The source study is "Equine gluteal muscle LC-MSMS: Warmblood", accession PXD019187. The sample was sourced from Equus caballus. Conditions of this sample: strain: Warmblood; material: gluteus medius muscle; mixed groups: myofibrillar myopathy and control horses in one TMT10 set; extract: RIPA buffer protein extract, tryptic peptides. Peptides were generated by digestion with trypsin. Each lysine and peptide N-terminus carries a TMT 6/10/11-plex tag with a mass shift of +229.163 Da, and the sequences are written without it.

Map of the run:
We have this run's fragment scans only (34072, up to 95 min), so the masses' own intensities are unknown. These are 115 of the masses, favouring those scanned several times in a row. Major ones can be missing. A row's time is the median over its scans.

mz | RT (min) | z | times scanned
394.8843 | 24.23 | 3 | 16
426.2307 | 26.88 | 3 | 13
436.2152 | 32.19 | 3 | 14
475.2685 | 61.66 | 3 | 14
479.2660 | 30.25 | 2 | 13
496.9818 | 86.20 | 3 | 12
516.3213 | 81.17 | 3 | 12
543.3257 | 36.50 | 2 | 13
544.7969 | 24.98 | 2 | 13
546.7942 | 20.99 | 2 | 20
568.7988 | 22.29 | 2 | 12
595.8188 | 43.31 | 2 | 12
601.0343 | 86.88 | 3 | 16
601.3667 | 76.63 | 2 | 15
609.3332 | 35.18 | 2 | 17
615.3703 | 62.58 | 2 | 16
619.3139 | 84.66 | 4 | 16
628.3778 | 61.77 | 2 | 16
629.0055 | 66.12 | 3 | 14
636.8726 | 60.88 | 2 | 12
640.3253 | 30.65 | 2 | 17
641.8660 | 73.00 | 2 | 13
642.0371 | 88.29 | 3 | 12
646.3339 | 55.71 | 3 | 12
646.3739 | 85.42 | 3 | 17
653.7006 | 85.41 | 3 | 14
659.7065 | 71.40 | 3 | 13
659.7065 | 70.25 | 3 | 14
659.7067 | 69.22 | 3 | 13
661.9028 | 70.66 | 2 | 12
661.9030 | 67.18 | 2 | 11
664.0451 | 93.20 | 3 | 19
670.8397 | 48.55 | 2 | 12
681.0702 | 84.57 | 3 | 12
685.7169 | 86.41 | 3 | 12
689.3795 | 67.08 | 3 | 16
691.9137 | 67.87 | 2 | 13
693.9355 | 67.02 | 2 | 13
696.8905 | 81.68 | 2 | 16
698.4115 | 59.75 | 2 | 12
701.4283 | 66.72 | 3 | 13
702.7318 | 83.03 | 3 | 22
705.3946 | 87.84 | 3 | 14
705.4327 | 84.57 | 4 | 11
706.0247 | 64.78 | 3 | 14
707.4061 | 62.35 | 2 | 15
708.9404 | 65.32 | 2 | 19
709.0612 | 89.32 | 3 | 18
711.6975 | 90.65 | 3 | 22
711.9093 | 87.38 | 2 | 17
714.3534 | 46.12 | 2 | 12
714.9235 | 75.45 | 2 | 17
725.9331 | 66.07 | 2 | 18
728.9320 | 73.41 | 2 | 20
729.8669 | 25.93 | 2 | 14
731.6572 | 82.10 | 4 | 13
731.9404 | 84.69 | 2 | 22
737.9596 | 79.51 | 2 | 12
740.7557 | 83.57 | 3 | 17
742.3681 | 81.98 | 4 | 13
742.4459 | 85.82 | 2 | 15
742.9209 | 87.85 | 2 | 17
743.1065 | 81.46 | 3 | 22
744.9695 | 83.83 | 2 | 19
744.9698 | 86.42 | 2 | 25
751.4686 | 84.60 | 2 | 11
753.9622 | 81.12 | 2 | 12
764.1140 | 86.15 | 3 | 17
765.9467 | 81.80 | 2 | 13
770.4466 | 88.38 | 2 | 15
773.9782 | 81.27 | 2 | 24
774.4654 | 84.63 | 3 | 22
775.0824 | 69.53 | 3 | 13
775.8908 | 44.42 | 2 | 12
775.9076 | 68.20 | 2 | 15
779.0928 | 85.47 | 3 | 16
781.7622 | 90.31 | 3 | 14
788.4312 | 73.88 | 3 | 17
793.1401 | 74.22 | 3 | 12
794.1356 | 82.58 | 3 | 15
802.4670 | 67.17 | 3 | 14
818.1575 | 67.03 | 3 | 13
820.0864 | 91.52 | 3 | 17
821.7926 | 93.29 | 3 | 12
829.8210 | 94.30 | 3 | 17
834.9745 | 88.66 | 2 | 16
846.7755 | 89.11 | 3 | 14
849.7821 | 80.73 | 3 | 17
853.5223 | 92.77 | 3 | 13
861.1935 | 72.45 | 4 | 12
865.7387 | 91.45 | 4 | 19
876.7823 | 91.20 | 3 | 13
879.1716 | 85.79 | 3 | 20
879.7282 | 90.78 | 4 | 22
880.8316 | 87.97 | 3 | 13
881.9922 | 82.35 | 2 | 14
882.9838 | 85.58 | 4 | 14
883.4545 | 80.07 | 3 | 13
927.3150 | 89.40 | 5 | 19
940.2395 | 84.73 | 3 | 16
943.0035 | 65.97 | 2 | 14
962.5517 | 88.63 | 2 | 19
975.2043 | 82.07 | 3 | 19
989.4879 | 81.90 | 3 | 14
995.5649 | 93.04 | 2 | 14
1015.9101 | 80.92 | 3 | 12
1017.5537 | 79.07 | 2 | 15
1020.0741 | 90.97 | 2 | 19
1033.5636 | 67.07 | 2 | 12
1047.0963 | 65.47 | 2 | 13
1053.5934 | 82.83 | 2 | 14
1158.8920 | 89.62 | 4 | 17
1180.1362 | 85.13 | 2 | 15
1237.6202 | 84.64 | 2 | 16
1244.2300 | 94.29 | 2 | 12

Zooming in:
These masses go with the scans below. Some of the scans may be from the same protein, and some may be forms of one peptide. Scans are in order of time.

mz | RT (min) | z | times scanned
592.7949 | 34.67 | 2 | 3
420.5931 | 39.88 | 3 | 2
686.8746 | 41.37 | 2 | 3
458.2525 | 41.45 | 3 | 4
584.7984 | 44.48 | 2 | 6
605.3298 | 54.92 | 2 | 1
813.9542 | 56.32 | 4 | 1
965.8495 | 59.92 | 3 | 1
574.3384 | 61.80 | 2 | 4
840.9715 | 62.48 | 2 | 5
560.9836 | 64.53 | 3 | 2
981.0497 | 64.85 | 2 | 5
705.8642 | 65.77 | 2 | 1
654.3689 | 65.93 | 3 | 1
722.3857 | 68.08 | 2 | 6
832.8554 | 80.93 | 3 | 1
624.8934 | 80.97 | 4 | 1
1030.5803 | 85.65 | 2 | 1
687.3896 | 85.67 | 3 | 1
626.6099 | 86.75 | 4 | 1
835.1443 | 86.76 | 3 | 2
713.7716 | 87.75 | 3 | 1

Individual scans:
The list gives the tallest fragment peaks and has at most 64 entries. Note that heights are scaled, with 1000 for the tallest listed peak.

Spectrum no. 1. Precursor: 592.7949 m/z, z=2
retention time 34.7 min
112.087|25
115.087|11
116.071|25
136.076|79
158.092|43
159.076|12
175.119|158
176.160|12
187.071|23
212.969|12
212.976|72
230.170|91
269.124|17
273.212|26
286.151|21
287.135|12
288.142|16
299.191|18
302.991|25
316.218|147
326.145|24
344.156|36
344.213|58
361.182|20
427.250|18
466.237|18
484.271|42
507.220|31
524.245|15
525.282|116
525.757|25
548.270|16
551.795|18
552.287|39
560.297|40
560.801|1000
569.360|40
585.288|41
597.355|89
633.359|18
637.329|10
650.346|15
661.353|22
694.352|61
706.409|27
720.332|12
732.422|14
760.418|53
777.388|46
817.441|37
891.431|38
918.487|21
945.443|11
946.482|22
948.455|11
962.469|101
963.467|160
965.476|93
Proposed peptide: NM[Oxidation]GLYGER (99%)
Labelled peaks: 175.119 [y1+], 361.182 [y3+], 524.245 [y4+], 637.329 [y5+], 694.352 [y6+], 344.213 [b1+], 548.270 [b3+], 661.353 [b4+], 158.092 [y1-NH3+], 286.151 [y2-H2O+], 287.135 [y2-NH3+], 344.156 [y3-NH3+], 507.220 [y4-NH3+], 777.388 [y7-CH4SO+], 427.250 [b2-CH4SO+], 484.271 [b3-CH4SO+], 597.355 [b4-CH4SO+], 760.418 [b5-CH4SO+], 817.441 [b6-CH4SO+], 946.482 [b7-CH4SO+], 316.218 [a1+], 633.359 [a4+], 560.801 [p-CH4SO++], 112.087 [imm. R-NH3], 136.076 [imm. Y], 230.170 [tag ion]

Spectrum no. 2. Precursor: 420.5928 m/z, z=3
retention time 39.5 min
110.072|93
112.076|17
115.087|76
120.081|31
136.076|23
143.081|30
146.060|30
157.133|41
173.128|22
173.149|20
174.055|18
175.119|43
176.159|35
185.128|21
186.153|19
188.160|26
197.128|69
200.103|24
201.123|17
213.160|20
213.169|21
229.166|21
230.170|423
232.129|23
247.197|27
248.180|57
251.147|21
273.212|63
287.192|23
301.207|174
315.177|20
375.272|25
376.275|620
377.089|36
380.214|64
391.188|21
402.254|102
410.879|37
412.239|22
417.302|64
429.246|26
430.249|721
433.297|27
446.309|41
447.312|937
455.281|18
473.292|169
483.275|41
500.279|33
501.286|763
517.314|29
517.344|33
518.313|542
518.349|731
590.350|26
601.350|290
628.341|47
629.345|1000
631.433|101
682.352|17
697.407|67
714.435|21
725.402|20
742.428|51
Proposed peptide: AEAQIAAK (99%)
Labelled peaks: 376.275 [y1+], 447.312 [y2+], 518.349 [y3+], 631.433 [y4+], 301.207 [b1+], 430.249 [b2+], 501.286 [b3+], 629.345 [b4+], 742.428 [b5+], 412.239 [b2-H2O+], 483.275 [b3-H2O+], 725.402 [b5-NH3+], 273.212 [a1+], 402.254 [a2+], 473.292 [a3+], 601.350 [a4+], 714.435 [a5+], 115.087 [int AA-CO], 143.081 [int AA], 157.133 [int IA-CO], 185.128 [int IA], 200.103 [int AQ], 230.170 [tag ion]

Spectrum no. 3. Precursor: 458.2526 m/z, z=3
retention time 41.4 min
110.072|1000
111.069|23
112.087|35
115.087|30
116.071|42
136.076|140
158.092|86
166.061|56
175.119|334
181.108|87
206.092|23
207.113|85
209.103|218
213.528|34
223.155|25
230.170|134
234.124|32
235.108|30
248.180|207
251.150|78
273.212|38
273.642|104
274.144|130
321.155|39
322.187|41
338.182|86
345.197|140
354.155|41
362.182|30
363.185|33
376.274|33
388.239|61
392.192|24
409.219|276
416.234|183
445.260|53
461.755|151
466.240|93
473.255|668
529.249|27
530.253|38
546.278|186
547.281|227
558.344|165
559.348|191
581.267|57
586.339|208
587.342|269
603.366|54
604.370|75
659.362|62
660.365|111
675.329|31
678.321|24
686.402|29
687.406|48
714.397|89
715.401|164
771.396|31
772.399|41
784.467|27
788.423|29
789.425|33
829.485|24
Proposed peptide: DAGLQLHAYR (99%)
Labelled peaks: 175.119 [y1+], 338.182 [y2+], 409.219 [y3+], 546.278 [y4+], 273.642 [y4++], 659.362 [y5+], 345.197 [b1+], 416.234 [b2+], 473.255 [b3+], 586.339 [b4+], 714.397 [b5+], 158.092 [y1-NH3+], 321.155 [y2-NH3+], 392.192 [y3-NH3+], 529.249 [y4-NH3+], 388.239 [a2+], 445.260 [a3+], 558.344 [a4+], 686.402 [a5+], 181.108 [int HA-CO], 207.113 [int AY-CO], 209.103 [int HA], 223.155 [int LH-CO], 235.108 [int AY], 251.150 [int LH], 322.187 [int LHA], 110.072 [imm. H], 112.087 [imm. R-NH3], 136.076 [imm. Y], 230.170 [tag ion]

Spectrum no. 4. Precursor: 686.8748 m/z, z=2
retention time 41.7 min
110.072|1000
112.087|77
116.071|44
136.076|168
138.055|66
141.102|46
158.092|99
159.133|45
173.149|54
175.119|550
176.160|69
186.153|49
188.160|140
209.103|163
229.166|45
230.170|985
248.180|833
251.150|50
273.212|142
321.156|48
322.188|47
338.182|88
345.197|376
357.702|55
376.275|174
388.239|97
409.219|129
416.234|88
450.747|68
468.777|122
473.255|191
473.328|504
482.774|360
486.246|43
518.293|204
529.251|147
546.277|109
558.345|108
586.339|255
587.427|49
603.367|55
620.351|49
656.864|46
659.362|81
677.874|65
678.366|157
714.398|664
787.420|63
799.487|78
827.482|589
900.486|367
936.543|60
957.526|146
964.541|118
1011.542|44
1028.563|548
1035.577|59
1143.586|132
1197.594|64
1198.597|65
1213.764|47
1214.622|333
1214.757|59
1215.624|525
Same neutral mass as scan 3, in a different charge state and at about the same time. Shared peaks include that scan's b3+, b4+, b5+, y1+, y2+, y3+, y4+ and y5+.
Proposed peptide: DAGLQLHAYR (99%)
Labelled peaks: 175.119 [y1+], 338.182 [y2+], 409.219 [y3+], 546.277 [y4+], 659.362 [y5+], 787.420 [y6+], 957.526 [y8+], 1028.563 [y9+], 345.197 [b1+], 416.234 [b2+], 473.255 [b3+], 586.339 [b4+], 714.398 [b5+], 827.482 [b6+], 964.541 [b7+], 482.774 [b7++], 1035.577 [b8+], 518.293 [b8++], 158.092 [y1-NH3+], 321.156 [y2-NH3+], 529.251 [y4-NH3+], 1011.542 [y9-NH3+], 388.239 [a2+], 558.345 [a4+], 799.487 [a6+], 936.543 [a7+], 677.874 [p-H2O++], 678.366 [p-NH3++], 209.103 [int HA], 251.150 [int LH], 322.188 [int LHA], 110.072 [imm. H], 112.087 [imm. R-NH3], 136.076 [imm. Y], 230.170 [tag ion]

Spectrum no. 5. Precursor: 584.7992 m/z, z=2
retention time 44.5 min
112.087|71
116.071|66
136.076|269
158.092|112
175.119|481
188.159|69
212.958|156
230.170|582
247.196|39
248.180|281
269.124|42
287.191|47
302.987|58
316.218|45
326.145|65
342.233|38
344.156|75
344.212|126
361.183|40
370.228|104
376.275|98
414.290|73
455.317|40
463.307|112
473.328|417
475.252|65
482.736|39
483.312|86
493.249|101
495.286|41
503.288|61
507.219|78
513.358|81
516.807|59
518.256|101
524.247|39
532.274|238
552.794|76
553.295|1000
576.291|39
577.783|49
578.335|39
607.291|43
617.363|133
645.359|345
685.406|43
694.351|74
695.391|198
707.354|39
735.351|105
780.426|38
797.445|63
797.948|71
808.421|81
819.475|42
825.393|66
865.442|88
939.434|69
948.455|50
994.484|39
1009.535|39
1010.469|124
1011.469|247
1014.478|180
Against scan 1, the neutral mass is about 15.99 Da lighter. The peaks in common include scan 1's b1+, y1+, y3+, y4+ and y6+. Shifted by that mass: that scan's b3+ to 532.274, b4+ to 645.359.
Proposed peptide: NMGLYGER (99%)
Labelled peaks: 175.119 [y1+], 361.183 [y3+], 524.247 [y4+], 694.351 [y6+], 825.393 [y7+], 344.212 [b1+], 475.252 [b2+], 532.274 [b3+], 645.359 [b4+], 808.421 [b5+], 865.442 [b6+], 994.484 [b7+], 158.092 [y1-NH3+], 344.156 [y3-NH3+], 507.219 [y4-NH3+], 316.218 [a1+], 617.363 [a4+], 780.426 [a5+], 576.291 [p-NH3++], 112.087 [imm. R-NH3], 136.076 [imm. Y], 230.170 [tag ion]

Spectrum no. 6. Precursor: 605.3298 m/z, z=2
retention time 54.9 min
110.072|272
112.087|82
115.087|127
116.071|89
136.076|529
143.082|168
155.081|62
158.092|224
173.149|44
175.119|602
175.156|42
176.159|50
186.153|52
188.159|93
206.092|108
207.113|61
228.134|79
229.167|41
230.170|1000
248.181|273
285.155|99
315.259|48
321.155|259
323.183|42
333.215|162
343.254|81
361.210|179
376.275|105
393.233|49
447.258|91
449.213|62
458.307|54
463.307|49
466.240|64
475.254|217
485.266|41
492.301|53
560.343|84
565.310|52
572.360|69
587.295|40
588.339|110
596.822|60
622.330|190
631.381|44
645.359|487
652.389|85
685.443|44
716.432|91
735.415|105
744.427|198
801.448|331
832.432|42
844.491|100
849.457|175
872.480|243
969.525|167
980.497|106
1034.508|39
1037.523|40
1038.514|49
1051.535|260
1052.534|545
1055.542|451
Proposed peptide: MNLGVGAYR (99%)
Labelled peaks: 175.119 [y1+], 466.240 [y4+], 565.310 [y5+], 622.330 [y6+], 735.415 [y7+], 849.457 [y8+], 361.210 [b1+], 475.254 [b2+], 588.339 [b3+], 645.359 [b4+], 744.427 [b5+], 801.448 [b6+], 872.480 [b7+], 158.092 [y1-NH3+], 321.155 [y2-NH3+], 449.213 [y4-NH3+], 832.432 [y8-NH3+], 333.215 [a1+], 447.258 [a2+], 560.343 [a3+], 716.432 [a5+], 844.491 [a7+], 596.822 [p-NH3++], 228.134 [int NL], 285.155 [int NLG], 112.087 [imm. R-NH3], 136.076 [imm. Y], 230.170 [tag ion]

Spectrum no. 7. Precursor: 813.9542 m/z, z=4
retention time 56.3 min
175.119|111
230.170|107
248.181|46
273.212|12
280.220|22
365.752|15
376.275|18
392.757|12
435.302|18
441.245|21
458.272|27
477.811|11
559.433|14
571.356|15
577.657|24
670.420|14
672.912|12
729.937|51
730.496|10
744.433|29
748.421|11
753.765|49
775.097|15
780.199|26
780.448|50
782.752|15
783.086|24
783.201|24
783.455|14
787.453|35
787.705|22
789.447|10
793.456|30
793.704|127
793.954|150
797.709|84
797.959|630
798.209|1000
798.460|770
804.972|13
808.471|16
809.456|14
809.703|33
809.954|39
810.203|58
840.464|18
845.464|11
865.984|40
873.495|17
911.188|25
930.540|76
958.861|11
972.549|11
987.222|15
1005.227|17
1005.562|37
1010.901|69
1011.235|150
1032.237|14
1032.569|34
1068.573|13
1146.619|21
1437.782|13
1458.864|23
Proposed peptide: KM[Oxidation]NLGVGAYRDDNGKPYVLPSVR (90%)
Labelled peaks: 175.119 [y1+], 458.272 [y4+], 571.356 [y5+], 670.420 [y6+], 930.540 [y8+], 672.912 [y10++], 1458.864 [y11+], 729.937 [y11++], 787.453 [y12++], 1068.573 [y17++], 1146.619 [y19++], 840.464 [b11++], 775.097 [b15+++], 441.245 [y4-NH3+], 559.433 [a1+], 797.959 [p-CH4SO++++], 809.456 [p-H2O++++], 809.703 [p-NH3++++], 230.170 [tag ion], 798.209 [p-CH4SO++++ iso1], 798.460 [p-CH4SO++++ iso2], 809.954 [p-NH3++++ iso1], 810.203 [p-NH3++++ iso2]

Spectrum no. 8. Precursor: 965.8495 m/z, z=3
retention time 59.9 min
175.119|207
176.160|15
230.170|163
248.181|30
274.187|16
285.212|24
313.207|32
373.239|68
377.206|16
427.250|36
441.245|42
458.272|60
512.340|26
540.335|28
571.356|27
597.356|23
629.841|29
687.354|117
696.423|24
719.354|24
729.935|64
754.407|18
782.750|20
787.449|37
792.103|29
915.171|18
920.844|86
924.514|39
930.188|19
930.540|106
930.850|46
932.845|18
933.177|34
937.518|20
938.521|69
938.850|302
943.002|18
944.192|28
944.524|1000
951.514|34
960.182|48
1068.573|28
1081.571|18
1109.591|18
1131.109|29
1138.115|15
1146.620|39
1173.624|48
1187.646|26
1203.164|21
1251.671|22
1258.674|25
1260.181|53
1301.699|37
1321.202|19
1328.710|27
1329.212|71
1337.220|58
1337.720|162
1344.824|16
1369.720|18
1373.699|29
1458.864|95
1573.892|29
Against scan 7, the neutral mass is about 357.26 Da lighter. Recurring here: that scan's y4+, y5+, y8+, y11+, y11++, y12++, y17++ and y19++.
Proposed peptide: M[Oxidation]NLGVGAYRDDNGKPYVLPSVR (99%)
Labelled peaks: 175.119 [y1+], 274.187 [y2+], 458.272 [y4+], 571.356 [y5+], 930.540 [y8+], 1344.824 [y10+], 1458.864 [y11+], 729.935 [y11++], 1573.892 [y12+], 787.449 [y12++], 1068.573 [y17++], 1146.620 [y19++], 1203.164 [y20++], 1260.181 [y21++], 377.206 [b1+], 719.354 [b11++], 441.245 [y4-NH3+], 1109.591 [y18-NH3++], 1138.115 [y19-NH3++], 1251.671 [y21-NH3++], 427.250 [b2-CH4SO+], 540.335 [b3-CH4SO+], 597.356 [b4-CH4SO+], 696.423 [b5-CH4SO+], 1258.674 [b10-CH4SO+], 1373.699 [b11-CH4SO+], 944.524 [p-CH4SO+++], 960.182 [p-NH3+++], 512.340 [int GKP], 230.170 [tag ion]

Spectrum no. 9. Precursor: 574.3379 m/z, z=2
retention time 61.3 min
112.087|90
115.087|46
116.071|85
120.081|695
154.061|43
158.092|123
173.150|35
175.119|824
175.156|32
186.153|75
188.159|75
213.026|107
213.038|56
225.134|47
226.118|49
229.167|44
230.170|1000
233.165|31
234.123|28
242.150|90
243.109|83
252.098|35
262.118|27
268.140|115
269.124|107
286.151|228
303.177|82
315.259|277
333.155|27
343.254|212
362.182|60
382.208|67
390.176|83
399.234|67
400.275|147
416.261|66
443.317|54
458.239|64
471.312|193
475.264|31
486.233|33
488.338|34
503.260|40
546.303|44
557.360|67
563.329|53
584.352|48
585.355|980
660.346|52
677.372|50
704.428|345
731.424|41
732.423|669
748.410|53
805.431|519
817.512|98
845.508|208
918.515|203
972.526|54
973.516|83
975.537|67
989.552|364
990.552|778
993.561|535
Proposed peptide: IGANFLQR (99%)
Labelled peaks: 175.119 [y1+], 303.177 [y2+], 416.261 [y3+], 563.329 [y4+], 677.372 [y5+], 748.410 [y6+], 805.431 [y7+], 343.254 [b1+], 400.275 [b2+], 471.312 [b3+], 585.355 [b4+], 732.423 [b5+], 845.508 [b6+], 158.092 [y1-NH3+], 286.151 [y2-NH3+], 399.234 [y3-NH3+], 546.303 [y4-NH3+], 660.346 [y5-NH3+], 315.259 [a1+], 443.317 [a3+], 557.360 [a4+], 704.428 [a5+], 817.512 [a6+], 234.123 [int NF-CO], 242.150 [int LQ], 243.109 [int GAN], 262.118 [int NF], 333.155 [int ANF], 390.176 [int GANF], 503.260 [int NFLQ], 112.087 [imm. R-NH3], 120.081 [imm. F], 230.170 [tag ion]

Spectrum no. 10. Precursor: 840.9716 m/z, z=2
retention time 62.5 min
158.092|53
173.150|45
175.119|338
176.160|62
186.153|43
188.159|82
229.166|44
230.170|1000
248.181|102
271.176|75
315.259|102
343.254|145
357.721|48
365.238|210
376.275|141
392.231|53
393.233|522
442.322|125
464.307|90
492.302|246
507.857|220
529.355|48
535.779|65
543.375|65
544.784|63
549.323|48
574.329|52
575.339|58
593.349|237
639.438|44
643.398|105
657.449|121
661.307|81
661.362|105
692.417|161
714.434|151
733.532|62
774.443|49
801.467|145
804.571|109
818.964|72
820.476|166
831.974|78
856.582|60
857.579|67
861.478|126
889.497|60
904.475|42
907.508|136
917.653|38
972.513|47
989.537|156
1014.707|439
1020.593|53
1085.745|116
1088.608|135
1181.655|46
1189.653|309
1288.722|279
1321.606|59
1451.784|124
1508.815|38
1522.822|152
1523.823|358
Proposed peptide: YVTVQSISGTGALR (99%)
Labelled peaks: 175.119 [y1+], 574.329 [y6+], 661.362 [y7+], 774.443 [y8+], 861.478 [y9+], 989.537 [y10+], 1088.608 [y11+], 1189.653 [y12+], 1288.722 [y13+], 393.233 [b1+], 492.302 [b2+], 593.349 [b3+], 692.417 [b4+], 820.476 [b5+], 907.508 [b6+], 1020.593 [b7+], 158.092 [y1-NH3+], 271.176 [y2-NH3+], 972.513 [y10-NH3+], 575.339 [b3-H2O+], 889.497 [b6-H2O+], 365.238 [a1+], 464.307 [a2+], 831.974 [p-H2O++], 230.170 [tag ion]

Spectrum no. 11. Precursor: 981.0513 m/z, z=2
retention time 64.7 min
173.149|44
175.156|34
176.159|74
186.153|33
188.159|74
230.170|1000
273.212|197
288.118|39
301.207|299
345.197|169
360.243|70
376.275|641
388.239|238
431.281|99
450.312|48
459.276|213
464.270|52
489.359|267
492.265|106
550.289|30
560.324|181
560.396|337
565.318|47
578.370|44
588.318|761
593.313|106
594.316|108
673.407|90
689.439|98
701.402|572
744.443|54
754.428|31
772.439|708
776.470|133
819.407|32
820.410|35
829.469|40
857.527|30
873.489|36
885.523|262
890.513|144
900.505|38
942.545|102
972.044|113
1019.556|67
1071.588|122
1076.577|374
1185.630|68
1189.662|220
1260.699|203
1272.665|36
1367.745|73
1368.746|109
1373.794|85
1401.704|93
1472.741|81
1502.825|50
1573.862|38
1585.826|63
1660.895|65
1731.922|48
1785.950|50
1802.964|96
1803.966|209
Proposed peptide: ASAELALGENSEALK (99%)
Labelled peaks: 376.275 [y1+], 489.359 [y2+], 560.396 [y3+], 689.439 [y4+], 776.470 [y5+], 890.513 [y6+], 1019.556 [y7+], 1076.577 [y8+], 1189.662 [y9+], 1260.699 [y10+], 1373.794 [y11+], 1502.825 [y12+], 1573.862 [y13+], 1660.895 [y14+], 301.207 [b1+], 388.239 [b2+], 459.276 [b3+], 588.318 [b4+], 701.402 [b5+], 772.439 [b6+], 885.523 [b7+], 942.545 [b8+], 1071.588 [b9+], 1185.630 [b10+], 1272.665 [b11+], 1401.704 [b12+], 1472.741 [b13+], 1585.826 [b14+], 873.489 [y6-NH3+], 754.428 [b6-H2O+], 273.212 [a1+], 360.243 [a2+], 431.281 [a3+], 560.324 [a4+], 673.407 [a5+], 744.443 [a6+], 857.527 [a7+], 972.044 [p-H2O++], 288.118 [int SAE], 230.170 [tag ion]

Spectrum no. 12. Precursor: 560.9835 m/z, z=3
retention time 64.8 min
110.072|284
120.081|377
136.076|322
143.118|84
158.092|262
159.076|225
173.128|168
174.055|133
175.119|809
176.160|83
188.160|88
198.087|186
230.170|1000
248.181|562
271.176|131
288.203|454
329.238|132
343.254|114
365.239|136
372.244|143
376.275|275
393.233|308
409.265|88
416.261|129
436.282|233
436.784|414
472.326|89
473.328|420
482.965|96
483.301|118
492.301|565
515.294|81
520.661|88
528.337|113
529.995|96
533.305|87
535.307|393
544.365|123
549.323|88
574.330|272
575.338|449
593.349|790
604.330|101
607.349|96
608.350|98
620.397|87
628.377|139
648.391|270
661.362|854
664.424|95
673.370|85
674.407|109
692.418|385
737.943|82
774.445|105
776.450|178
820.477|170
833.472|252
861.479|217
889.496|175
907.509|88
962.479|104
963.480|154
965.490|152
The same neutral mass as scan 10, at another charge, but 2 min later. The peaks in common include scan 10's b4+, b5+, b6+, y1+, y6+, y7+, y8+ and y9+.
Proposed peptide: YVTVQSISGTGALR (99%)
Labelled peaks: 175.119 [y1+], 288.203 [y2+], 416.261 [y4+], 574.330 [y6+], 661.362 [y7+], 774.445 [y8+], 861.479 [y9+], 393.233 [b1+], 492.301 [b2+], 593.349 [b3+], 692.418 [b4+], 820.477 [b5+], 907.509 [b6+], 158.092 [y1-NH3+], 271.176 [y2-NH3+], 575.338 [b3-H2O+], 674.407 [b4-H2O+], 889.496 [b6-H2O+], 365.239 [a1+], 664.424 [a4+], 159.076 [int GT], 136.076 [imm. Y], 230.170 [tag ion]

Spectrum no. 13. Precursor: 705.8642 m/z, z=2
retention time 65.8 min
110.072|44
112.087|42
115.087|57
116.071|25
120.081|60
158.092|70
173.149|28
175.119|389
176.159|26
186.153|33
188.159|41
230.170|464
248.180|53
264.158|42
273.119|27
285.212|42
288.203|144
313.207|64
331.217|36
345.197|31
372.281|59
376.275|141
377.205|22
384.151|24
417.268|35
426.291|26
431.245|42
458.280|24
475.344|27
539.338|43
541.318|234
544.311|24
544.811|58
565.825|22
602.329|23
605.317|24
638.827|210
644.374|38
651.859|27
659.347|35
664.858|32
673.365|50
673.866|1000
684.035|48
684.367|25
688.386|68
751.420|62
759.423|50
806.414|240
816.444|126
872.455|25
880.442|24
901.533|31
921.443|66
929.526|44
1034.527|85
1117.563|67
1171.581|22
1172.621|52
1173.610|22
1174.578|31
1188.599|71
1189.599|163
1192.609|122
Proposed peptide: M[Oxidation]LDFAGLQDR (99%)
Labelled peaks: 175.119 [y1+], 659.347 [y6+], 806.414 [y7+], 921.443 [y8+], 1034.527 [y9+], 377.205 [b1+], 605.317 [b3+], 880.442 [b6+], 158.092 [y1-NH3+], 273.119 [y2-NH3+], 426.291 [b2-CH4SO+], 541.318 [b3-CH4SO+], 688.386 [b4-CH4SO+], 759.423 [b5-CH4SO+], 816.444 [b6-CH4SO+], 929.526 [b7-CH4SO+], 1172.621 [b9-CH4SO+], 673.866 [p-CH4SO++], 112.087 [imm. R-NH3], 120.081 [imm. F], 230.170 [tag ion]

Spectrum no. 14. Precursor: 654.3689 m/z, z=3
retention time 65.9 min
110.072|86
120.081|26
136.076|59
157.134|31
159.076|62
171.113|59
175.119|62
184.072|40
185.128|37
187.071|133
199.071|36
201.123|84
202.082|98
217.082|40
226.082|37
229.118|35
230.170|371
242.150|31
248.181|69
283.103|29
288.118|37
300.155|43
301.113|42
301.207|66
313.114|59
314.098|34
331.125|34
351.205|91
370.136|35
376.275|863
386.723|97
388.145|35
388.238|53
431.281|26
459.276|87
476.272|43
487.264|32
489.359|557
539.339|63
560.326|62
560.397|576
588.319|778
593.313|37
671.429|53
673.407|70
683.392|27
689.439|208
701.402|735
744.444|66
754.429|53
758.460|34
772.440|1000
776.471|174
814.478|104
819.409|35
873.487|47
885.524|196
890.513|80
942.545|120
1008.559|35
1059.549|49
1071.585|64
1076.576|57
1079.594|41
The same neutral mass as scan 11, at another charge. The peaks in common include that scan's b9+, y1+, y2+, y3+, y4+, y5+, y6+ and y8+.
Proposed peptide: ASAELALGENSEALK (99%)
Labelled peaks: 376.275 [y1+], 489.359 [y2+], 560.397 [y3+], 689.439 [y4+], 776.471 [y5+], 890.513 [y6+], 1076.576 [y8+], 301.207 [b1+], 388.238 [b2+], 459.276 [b3+], 588.319 [b4+], 701.402 [b5+], 772.440 [b6+], 885.524 [b7+], 942.545 [b8+], 1071.585 [b9+], 671.429 [y4-H2O+], 758.460 [y5-H2O+], 873.487 [y6-NH3+], 1059.549 [y8-NH3+], 683.392 [b5-H2O+], 754.429 [b6-H2O+], 431.281 [a3+], 560.326 [a4+], 673.407 [a5+], 744.444 [a6+], 157.134 [int LA-CO], 159.076 [int SA], 171.113 [int LG], 184.072 [int NS-H2O], 185.128 [int LA], 187.071 [int GE], 199.071 [int SE-H2O], 202.082 [int NS], 217.082 [int SE], 242.150 [int ALG], 283.103 [int GEN-H2O], 288.118 [int SAE], 300.155 [int LGE], 301.113 [int GEN], 313.114 [int ENS-H2O], 331.125 [int ENS], 388.145 [int GENS], 230.170 [tag ion]

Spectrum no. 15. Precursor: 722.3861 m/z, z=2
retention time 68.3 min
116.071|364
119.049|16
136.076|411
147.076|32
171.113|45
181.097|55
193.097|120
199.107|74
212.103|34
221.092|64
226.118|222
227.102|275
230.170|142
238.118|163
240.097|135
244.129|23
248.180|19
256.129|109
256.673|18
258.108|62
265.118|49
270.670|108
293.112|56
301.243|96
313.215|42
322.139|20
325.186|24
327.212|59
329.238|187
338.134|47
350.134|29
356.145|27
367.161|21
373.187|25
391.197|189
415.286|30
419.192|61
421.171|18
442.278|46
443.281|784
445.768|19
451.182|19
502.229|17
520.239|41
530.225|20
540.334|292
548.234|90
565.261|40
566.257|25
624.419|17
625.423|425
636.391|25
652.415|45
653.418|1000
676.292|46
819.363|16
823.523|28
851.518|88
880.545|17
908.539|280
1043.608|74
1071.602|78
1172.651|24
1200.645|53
Proposed peptide: no reliable match

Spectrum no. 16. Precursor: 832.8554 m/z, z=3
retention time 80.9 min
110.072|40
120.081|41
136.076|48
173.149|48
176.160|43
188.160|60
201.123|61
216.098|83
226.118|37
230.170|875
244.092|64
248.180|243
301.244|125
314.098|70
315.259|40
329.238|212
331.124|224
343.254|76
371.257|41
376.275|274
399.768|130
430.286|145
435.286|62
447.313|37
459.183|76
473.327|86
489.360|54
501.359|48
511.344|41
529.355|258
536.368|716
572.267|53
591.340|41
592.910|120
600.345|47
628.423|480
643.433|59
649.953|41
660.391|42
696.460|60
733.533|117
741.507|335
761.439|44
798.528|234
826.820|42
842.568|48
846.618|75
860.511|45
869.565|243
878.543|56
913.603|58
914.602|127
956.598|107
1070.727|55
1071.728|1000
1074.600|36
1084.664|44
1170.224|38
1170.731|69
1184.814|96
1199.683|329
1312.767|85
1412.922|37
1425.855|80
Proposed peptide: VTVVLGASQDIIPQLKK (99%)
Labelled peaks: 376.275 [y1+], 733.533 [y2+], 846.618 [y3+], 1071.728 [y5+], 536.368 [y5++], 1184.814 [y6+], 592.910 [y6++], 1412.922 [y8+], 878.543 [y12++], 329.238 [b1+], 430.286 [b2+], 529.355 [b3+], 628.423 [b4+], 741.507 [b5+], 798.528 [b6+], 869.565 [b7+], 956.598 [b8+], 1084.664 [b9+], 1199.683 [b10+], 1312.767 [b11+], 1425.855 [b12+], 511.344 [b3-H2O+], 301.244 [a1+], 501.359 [a3+], 201.123 [int TV], 216.098 [int SQ], 226.118 [int PQ], 244.092 [int QD], 331.124 [int SQD], 696.460 [int PQLK], 230.170 [tag ion]

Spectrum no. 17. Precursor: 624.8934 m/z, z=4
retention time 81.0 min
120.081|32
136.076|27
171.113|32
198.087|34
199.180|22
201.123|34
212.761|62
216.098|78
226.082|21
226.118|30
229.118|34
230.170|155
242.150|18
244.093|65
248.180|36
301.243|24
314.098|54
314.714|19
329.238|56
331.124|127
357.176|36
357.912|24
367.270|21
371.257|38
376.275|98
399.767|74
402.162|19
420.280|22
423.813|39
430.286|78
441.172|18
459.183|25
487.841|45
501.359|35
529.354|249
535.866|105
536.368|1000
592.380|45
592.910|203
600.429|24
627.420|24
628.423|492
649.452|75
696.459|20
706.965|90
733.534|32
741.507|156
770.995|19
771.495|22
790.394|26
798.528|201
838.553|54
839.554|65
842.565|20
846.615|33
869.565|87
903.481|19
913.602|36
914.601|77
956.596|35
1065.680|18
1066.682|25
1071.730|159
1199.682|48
Same neutral mass as scan 16, in a different charge state and at about the same time. Shared peaks include that scan's b8+, b10+, y1+, y2+, y3+, y5+, y5++ and y6++.
Proposed peptide: VTVVLGASQDIIPQLKK (99%)
Labelled peaks: 376.275 [y1+], 733.534 [y2+], 367.270 [y2++], 846.615 [y3+], 423.813 [y3++], 487.841 [y4++], 1071.730 [y5+], 536.368 [y5++], 357.912 [y5+++], 592.910 [y6++], 649.452 [y7++], 706.965 [y8++], 770.995 [y9++], 329.238 [b1+], 430.286 [b2+], 529.354 [b3+], 628.423 [b4+], 741.507 [b5+], 798.528 [b6+], 869.565 [b7+], 956.596 [b8+], 1199.682 [b10+], 301.243 [a1+], 501.359 [a3+], 600.429 [a4+], 171.113 [int LG], 198.087 [int SQ-H2O], 201.123 [int TV], 216.098 [int SQ], 226.118 [int PQ], 229.118 [int DI], 242.150 [int QL], 244.093 [int QD], 331.124 [int SQD], 357.176 [int QDI], 402.162 [int ASQD], 696.459 [int PQLK], 230.170 [tag ion], 771.495 [y9++ iso1]

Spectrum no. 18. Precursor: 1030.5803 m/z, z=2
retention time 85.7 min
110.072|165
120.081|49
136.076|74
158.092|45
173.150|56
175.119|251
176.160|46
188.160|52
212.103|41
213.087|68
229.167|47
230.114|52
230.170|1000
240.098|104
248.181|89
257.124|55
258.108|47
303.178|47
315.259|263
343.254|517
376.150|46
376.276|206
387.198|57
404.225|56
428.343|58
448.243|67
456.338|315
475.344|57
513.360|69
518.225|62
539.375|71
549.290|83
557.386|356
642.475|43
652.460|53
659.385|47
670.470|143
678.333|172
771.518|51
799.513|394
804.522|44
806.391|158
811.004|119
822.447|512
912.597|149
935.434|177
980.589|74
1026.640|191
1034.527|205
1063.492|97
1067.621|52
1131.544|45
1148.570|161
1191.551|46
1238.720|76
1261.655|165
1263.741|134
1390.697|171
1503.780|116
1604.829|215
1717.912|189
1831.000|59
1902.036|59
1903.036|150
Proposed peptide: LLTIEINPDYAAITQR (99%)
Labelled peaks: 175.119 [y1+], 303.178 [y2+], 404.225 [y3+], 659.385 [y6+], 822.447 [y7+], 1034.527 [y9+], 1148.570 [y10+], 1261.655 [y11+], 1390.697 [y12+], 1503.780 [y13+], 1604.829 [y14+], 1717.912 [y15+], 343.254 [b1+], 456.338 [b2+], 557.386 [b3+], 670.470 [b4+], 799.513 [b5+], 912.597 [b6+], 1026.640 [b7+], 1238.720 [b9+], 158.092 [y1-NH3+], 387.198 [y3-NH3+], 1131.544 [y10-NH3+], 539.375 [b3-H2O+], 652.460 [b4-H2O+], 315.259 [a1+], 428.343 [a2+], 642.475 [a4+], 771.518 [a5+], 212.103 [int NP], 213.087 [int PD], 230.114 [int TQ], 376.150 [int PDY], 518.225 [int PDYAA], 136.076 [imm. Y], 230.170 [tag ion]

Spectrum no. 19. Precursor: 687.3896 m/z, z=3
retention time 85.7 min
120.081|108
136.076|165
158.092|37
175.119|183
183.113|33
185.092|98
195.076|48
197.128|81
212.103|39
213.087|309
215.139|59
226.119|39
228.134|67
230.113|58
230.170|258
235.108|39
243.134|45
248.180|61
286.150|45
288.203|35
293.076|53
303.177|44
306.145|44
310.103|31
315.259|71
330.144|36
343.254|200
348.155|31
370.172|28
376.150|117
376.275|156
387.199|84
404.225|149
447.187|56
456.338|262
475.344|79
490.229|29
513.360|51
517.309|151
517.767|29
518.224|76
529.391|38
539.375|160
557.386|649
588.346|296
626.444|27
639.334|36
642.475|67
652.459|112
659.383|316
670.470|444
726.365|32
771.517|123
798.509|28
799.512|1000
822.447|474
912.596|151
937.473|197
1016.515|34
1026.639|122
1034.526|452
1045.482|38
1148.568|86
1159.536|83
The same neutral mass as scan 18, at another charge and at about the same time. The peaks in common include scan 18's b7+, y1+, y2+, y3+, y6+, y7+, y9+ and y10+.
Proposed peptide: LLTIEINPDYAAITQR (99%)
Labelled peaks: 175.119 [y1+], 303.177 [y2+], 404.225 [y3+], 517.309 [y4+], 588.346 [y5+], 659.383 [y6+], 822.447 [y7+], 937.473 [y8+], 1034.526 [y9+], 517.767 [y9++], 1148.568 [y10+], 343.254 [b1+], 456.338 [b2+], 557.386 [b3+], 670.470 [b4+], 799.512 [b5+], 912.596 [b6+], 1026.639 [b7+], 158.092 [y1-NH3+], 286.150 [y2-NH3+], 387.199 [y3-NH3+], 1016.515 [y9-H2O+], 539.375 [b3-H2O+], 652.459 [b4-H2O+], 315.259 [a1+], 529.391 [a3+], 642.475 [a4+], 771.517 [a5+], 185.092 [int PD-CO], 197.128 [int LT-H2O], 212.103 [int NP], 213.087 [int PD], 215.139 [int LT], 228.134 [int IN], 230.113 [int TQ], 235.108 [int YA], 243.134 [int IE], 306.145 [int YAA], 376.150 [int PDY], 447.187 [int PDYA], 518.224 [int PDYAA], 136.076 [imm. Y], 230.170 [tag ion]

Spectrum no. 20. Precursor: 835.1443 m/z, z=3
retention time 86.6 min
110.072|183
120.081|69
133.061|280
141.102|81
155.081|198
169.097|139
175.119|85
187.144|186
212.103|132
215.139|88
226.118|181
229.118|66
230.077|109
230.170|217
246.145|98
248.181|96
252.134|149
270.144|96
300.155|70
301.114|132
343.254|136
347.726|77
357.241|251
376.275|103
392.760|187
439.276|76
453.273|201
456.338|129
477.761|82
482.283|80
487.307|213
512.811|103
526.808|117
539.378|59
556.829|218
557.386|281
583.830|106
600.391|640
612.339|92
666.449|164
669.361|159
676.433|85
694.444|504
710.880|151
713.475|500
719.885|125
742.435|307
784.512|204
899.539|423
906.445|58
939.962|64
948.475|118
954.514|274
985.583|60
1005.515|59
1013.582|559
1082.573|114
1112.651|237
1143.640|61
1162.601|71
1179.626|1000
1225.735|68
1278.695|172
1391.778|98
Proposed peptide: GTVLLADNVIVPGAPDFLAHVR (99%)
Labelled peaks: 175.119 [y1+], 482.283 [y4+], 742.435 [y6+], 954.514 [y8+], 477.761 [y8++], 1082.573 [y10+], 1179.626 [y11+], 1278.695 [y12+], 1391.778 [y13+], 487.307 [b3+], 600.391 [b4+], 713.475 [b5+], 784.512 [b6+], 899.539 [b7+], 1013.582 [b8+], 1112.651 [b9+], 1225.735 [b10+], 1162.601 [y11-NH3+], 985.583 [a8+], 141.102 [int AP-CO], 155.081 [int PG], 169.097 [int AP], 226.118 [int PGA], 230.077 [int DN], 300.155 [int LAD], 301.114 [int ADN], 110.072 [imm. H], 120.081 [imm. F], 230.170 [tag ion]

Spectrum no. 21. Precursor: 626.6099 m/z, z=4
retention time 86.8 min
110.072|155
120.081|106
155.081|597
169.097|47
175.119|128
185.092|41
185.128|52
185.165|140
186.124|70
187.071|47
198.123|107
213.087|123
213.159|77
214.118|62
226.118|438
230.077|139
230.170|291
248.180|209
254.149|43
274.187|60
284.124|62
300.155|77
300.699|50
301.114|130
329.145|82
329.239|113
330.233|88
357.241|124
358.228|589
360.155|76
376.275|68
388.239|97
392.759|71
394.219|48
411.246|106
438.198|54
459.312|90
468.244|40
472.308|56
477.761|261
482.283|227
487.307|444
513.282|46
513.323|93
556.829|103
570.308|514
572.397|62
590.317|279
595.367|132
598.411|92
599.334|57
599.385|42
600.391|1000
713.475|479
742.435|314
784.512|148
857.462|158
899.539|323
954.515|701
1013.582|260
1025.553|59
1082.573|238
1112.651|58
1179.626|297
Same neutral mass as scan 20, in a different charge state and at about the same time. The peaks in common include scan 20's b9+, y1+, y4+, y6+, y8+, y8++, y10+ and y11+.
Proposed peptide: GTVLLADNVIVPGAPDFLAHVR (99%)
Labelled peaks: 175.119 [y1+], 274.187 [y2+], 411.246 [y3+], 482.283 [y4+], 595.367 [y5+], 742.435 [y6+], 857.462 [y7+], 954.515 [y8+], 477.761 [y8++], 1025.553 [y9+], 513.282 [y9++], 1082.573 [y10+], 1179.626 [y11+], 590.317 [y11++], 388.239 [b2+], 487.307 [b3+], 600.391 [b4+], 713.475 [b5+], 784.512 [b6+], 899.539 [b7+], 1013.582 [b8+], 1112.651 [b9+], 394.219 [y3-NH3+], 459.312 [a3+], 572.397 [a4+], 155.081 [int PG], 169.097 [int AP], 185.092 [int PD-CO], 185.128 [int LA], 185.165 [int VL-CO], 186.124 [int NV-CO], 187.071 [int AD], 213.087 [int PD], 213.159 [int VL], 214.118 [int NV], 226.118 [int PGA], 230.077 [int DN], 254.149 [int VPG], 284.124 [int APD], 300.155 [int LAD], 301.114 [int ADN], 329.145 [int DNV], 360.155 [int PDF], 438.198 [int PGAPD], 110.072 [imm. H], 120.081 [imm. F], 230.170 [tag ion]

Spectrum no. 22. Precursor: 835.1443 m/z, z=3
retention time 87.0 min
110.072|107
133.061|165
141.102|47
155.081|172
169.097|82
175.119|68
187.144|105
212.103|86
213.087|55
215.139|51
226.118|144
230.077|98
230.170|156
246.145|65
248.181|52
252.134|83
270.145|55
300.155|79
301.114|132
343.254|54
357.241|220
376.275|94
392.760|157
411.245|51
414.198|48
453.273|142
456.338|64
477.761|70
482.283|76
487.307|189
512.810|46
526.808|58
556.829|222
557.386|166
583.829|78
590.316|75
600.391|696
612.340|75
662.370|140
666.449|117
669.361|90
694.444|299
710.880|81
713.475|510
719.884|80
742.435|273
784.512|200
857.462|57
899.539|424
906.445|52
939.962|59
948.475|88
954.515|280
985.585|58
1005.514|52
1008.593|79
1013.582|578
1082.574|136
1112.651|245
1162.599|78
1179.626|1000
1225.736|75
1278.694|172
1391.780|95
The same precursor as scan 20 and at about the same time. Shared peaks include that scan's y4+, y6+, y8+, y8++, y10+, y11+, y12+ and y13+.
Proposed peptide: GTVLLADNVIVPGAPDFLAHVR (99%)
Labelled peaks: 175.119 [y1+], 411.245 [y3+], 482.283 [y4+], 742.435 [y6+], 857.462 [y7+], 954.515 [y8+], 477.761 [y8++], 1082.574 [y10+], 1179.626 [y11+], 590.316 [y11++], 1278.694 [y12+], 1391.780 [y13+], 487.307 [b3+], 600.391 [b4+], 713.475 [b5+], 784.512 [b6+], 899.539 [b7+], 1013.582 [b8+], 1112.651 [b9+], 1225.736 [b10+], 1162.599 [y11-NH3+], 985.585 [a8+], 141.102 [int AP-CO], 155.081 [int PG], 169.097 [int AP], 213.087 [int PD], 226.118 [int PGA], 230.077 [int DN], 300.155 [int LAD], 301.114 [int ADN], 414.198 [int LADN], 110.072 [imm. H], 230.170 [tag ion]

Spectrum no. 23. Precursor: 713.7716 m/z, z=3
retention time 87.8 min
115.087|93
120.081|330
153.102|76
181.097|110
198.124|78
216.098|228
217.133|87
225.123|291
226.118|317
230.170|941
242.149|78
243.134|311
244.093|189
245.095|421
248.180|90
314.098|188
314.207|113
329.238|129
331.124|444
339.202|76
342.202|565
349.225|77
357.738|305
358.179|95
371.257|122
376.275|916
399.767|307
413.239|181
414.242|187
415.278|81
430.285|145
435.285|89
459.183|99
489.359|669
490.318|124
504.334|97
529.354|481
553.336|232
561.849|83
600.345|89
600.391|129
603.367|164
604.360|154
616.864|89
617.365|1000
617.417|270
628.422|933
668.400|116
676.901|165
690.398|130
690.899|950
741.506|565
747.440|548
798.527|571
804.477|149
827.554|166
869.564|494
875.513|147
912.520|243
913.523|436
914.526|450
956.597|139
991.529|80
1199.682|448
Against scan 16, the neutral mass is about 357.25 Da lighter. The peaks in common include that scan's b3+, b4+, b5+, b6+, b7+, b8+, b10+ and y1+. Shifted by that mass, divided by the ion's charge: scan 16's y3+ to 489.359 (y2+ here), y5++ to 357.738 (y4++ here), y6+ to 827.554 (y5+ here).
Proposed peptide: VTVVLGASQDIIPQLK (99%)
Labelled peaks: 376.275 [y1+], 489.359 [y2+], 617.417 [y3+], 357.738 [y4++], 827.554 [y5+], 329.238 [b1+], 430.285 [b2+], 529.354 [b3+], 628.422 [b4+], 741.506 [b5+], 798.527 [b6+], 869.564 [b7+], 956.597 [b8+], 1199.682 [b10+], 600.391 [y3-NH3+], 349.225 [y4-NH3++], 690.899 [y11-H2O++], 747.440 [y12-H2O++], 198.124 [int PQ-CO], 216.098 [int SQ], 226.118 [int PQ], 242.149 [int QL], 244.093 [int QD], 331.124 [int SQD], 339.202 [int IPQ], 342.202 [int DII], 230.170 [tag ion]

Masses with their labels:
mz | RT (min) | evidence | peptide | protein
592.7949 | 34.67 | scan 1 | NM[Oxidation]GLYGER | GOT2
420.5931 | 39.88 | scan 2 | AEAQIAAK | GOT2
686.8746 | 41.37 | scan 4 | DAGLQLHAYR | GOT2
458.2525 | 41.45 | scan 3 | DAGLQLHAYR | GOT2
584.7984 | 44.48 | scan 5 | NMGLYGER | GOT2
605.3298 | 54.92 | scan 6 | MNLGVGAYR | GOT2
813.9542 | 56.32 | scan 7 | KM[Oxidation]NLGVGAYRDDNGKPYVLPSVR | GOT2
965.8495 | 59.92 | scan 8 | M[Oxidation]NLGVGAYRDDNGKPYVLPSVR | GOT2
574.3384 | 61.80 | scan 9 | IGANFLQR | GOT2
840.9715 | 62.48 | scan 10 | YVTVQSISGTGALR | GOT2
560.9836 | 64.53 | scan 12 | YVTVQSISGTGALR | GOT2
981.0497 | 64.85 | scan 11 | ASAELALGENSEALK | GOT2
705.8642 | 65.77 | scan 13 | M[Oxidation]LDFAGLQDR | COMT
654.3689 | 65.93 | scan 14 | ASAELALGENSEALK | GOT2
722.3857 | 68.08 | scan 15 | unknown | -
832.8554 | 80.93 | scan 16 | VTVVLGASQDIIPQLKK | COMT
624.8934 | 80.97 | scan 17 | VTVVLGASQDIIPQLKK | COMT
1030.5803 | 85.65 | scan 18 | LLTIEINPDYAAITQR | COMT
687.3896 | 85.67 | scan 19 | LLTIEINPDYAAITQR | COMT
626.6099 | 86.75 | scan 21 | GTVLLADNVIVPGAPDFLAHVR | COMT
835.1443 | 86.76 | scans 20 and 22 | GTVLLADNVIVPGAPDFLAHVR | COMT
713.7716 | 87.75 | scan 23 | VTVVLGASQDIIPQLK | COMT

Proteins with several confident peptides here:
- Scans 1, 2, 3, 4, 5, 6, 7, 8, 9, 10, 11, 12 and 14: 9 peptides of Aspartate aminotransferase, mitochondrial (GOT2, P08907). These scans cover residues 30-52, 54-61, 79-93, 97-118, 142-151 and 251-258 of its 401 residues.
- Scans 13, 16, 17, 18, 19, 20, 21, 22 and 23: 5 peptides of Catechol O-methyltransferase (COMT, Q5H879). These scans cover residues 133-175 and 210-231 of its 269 residues.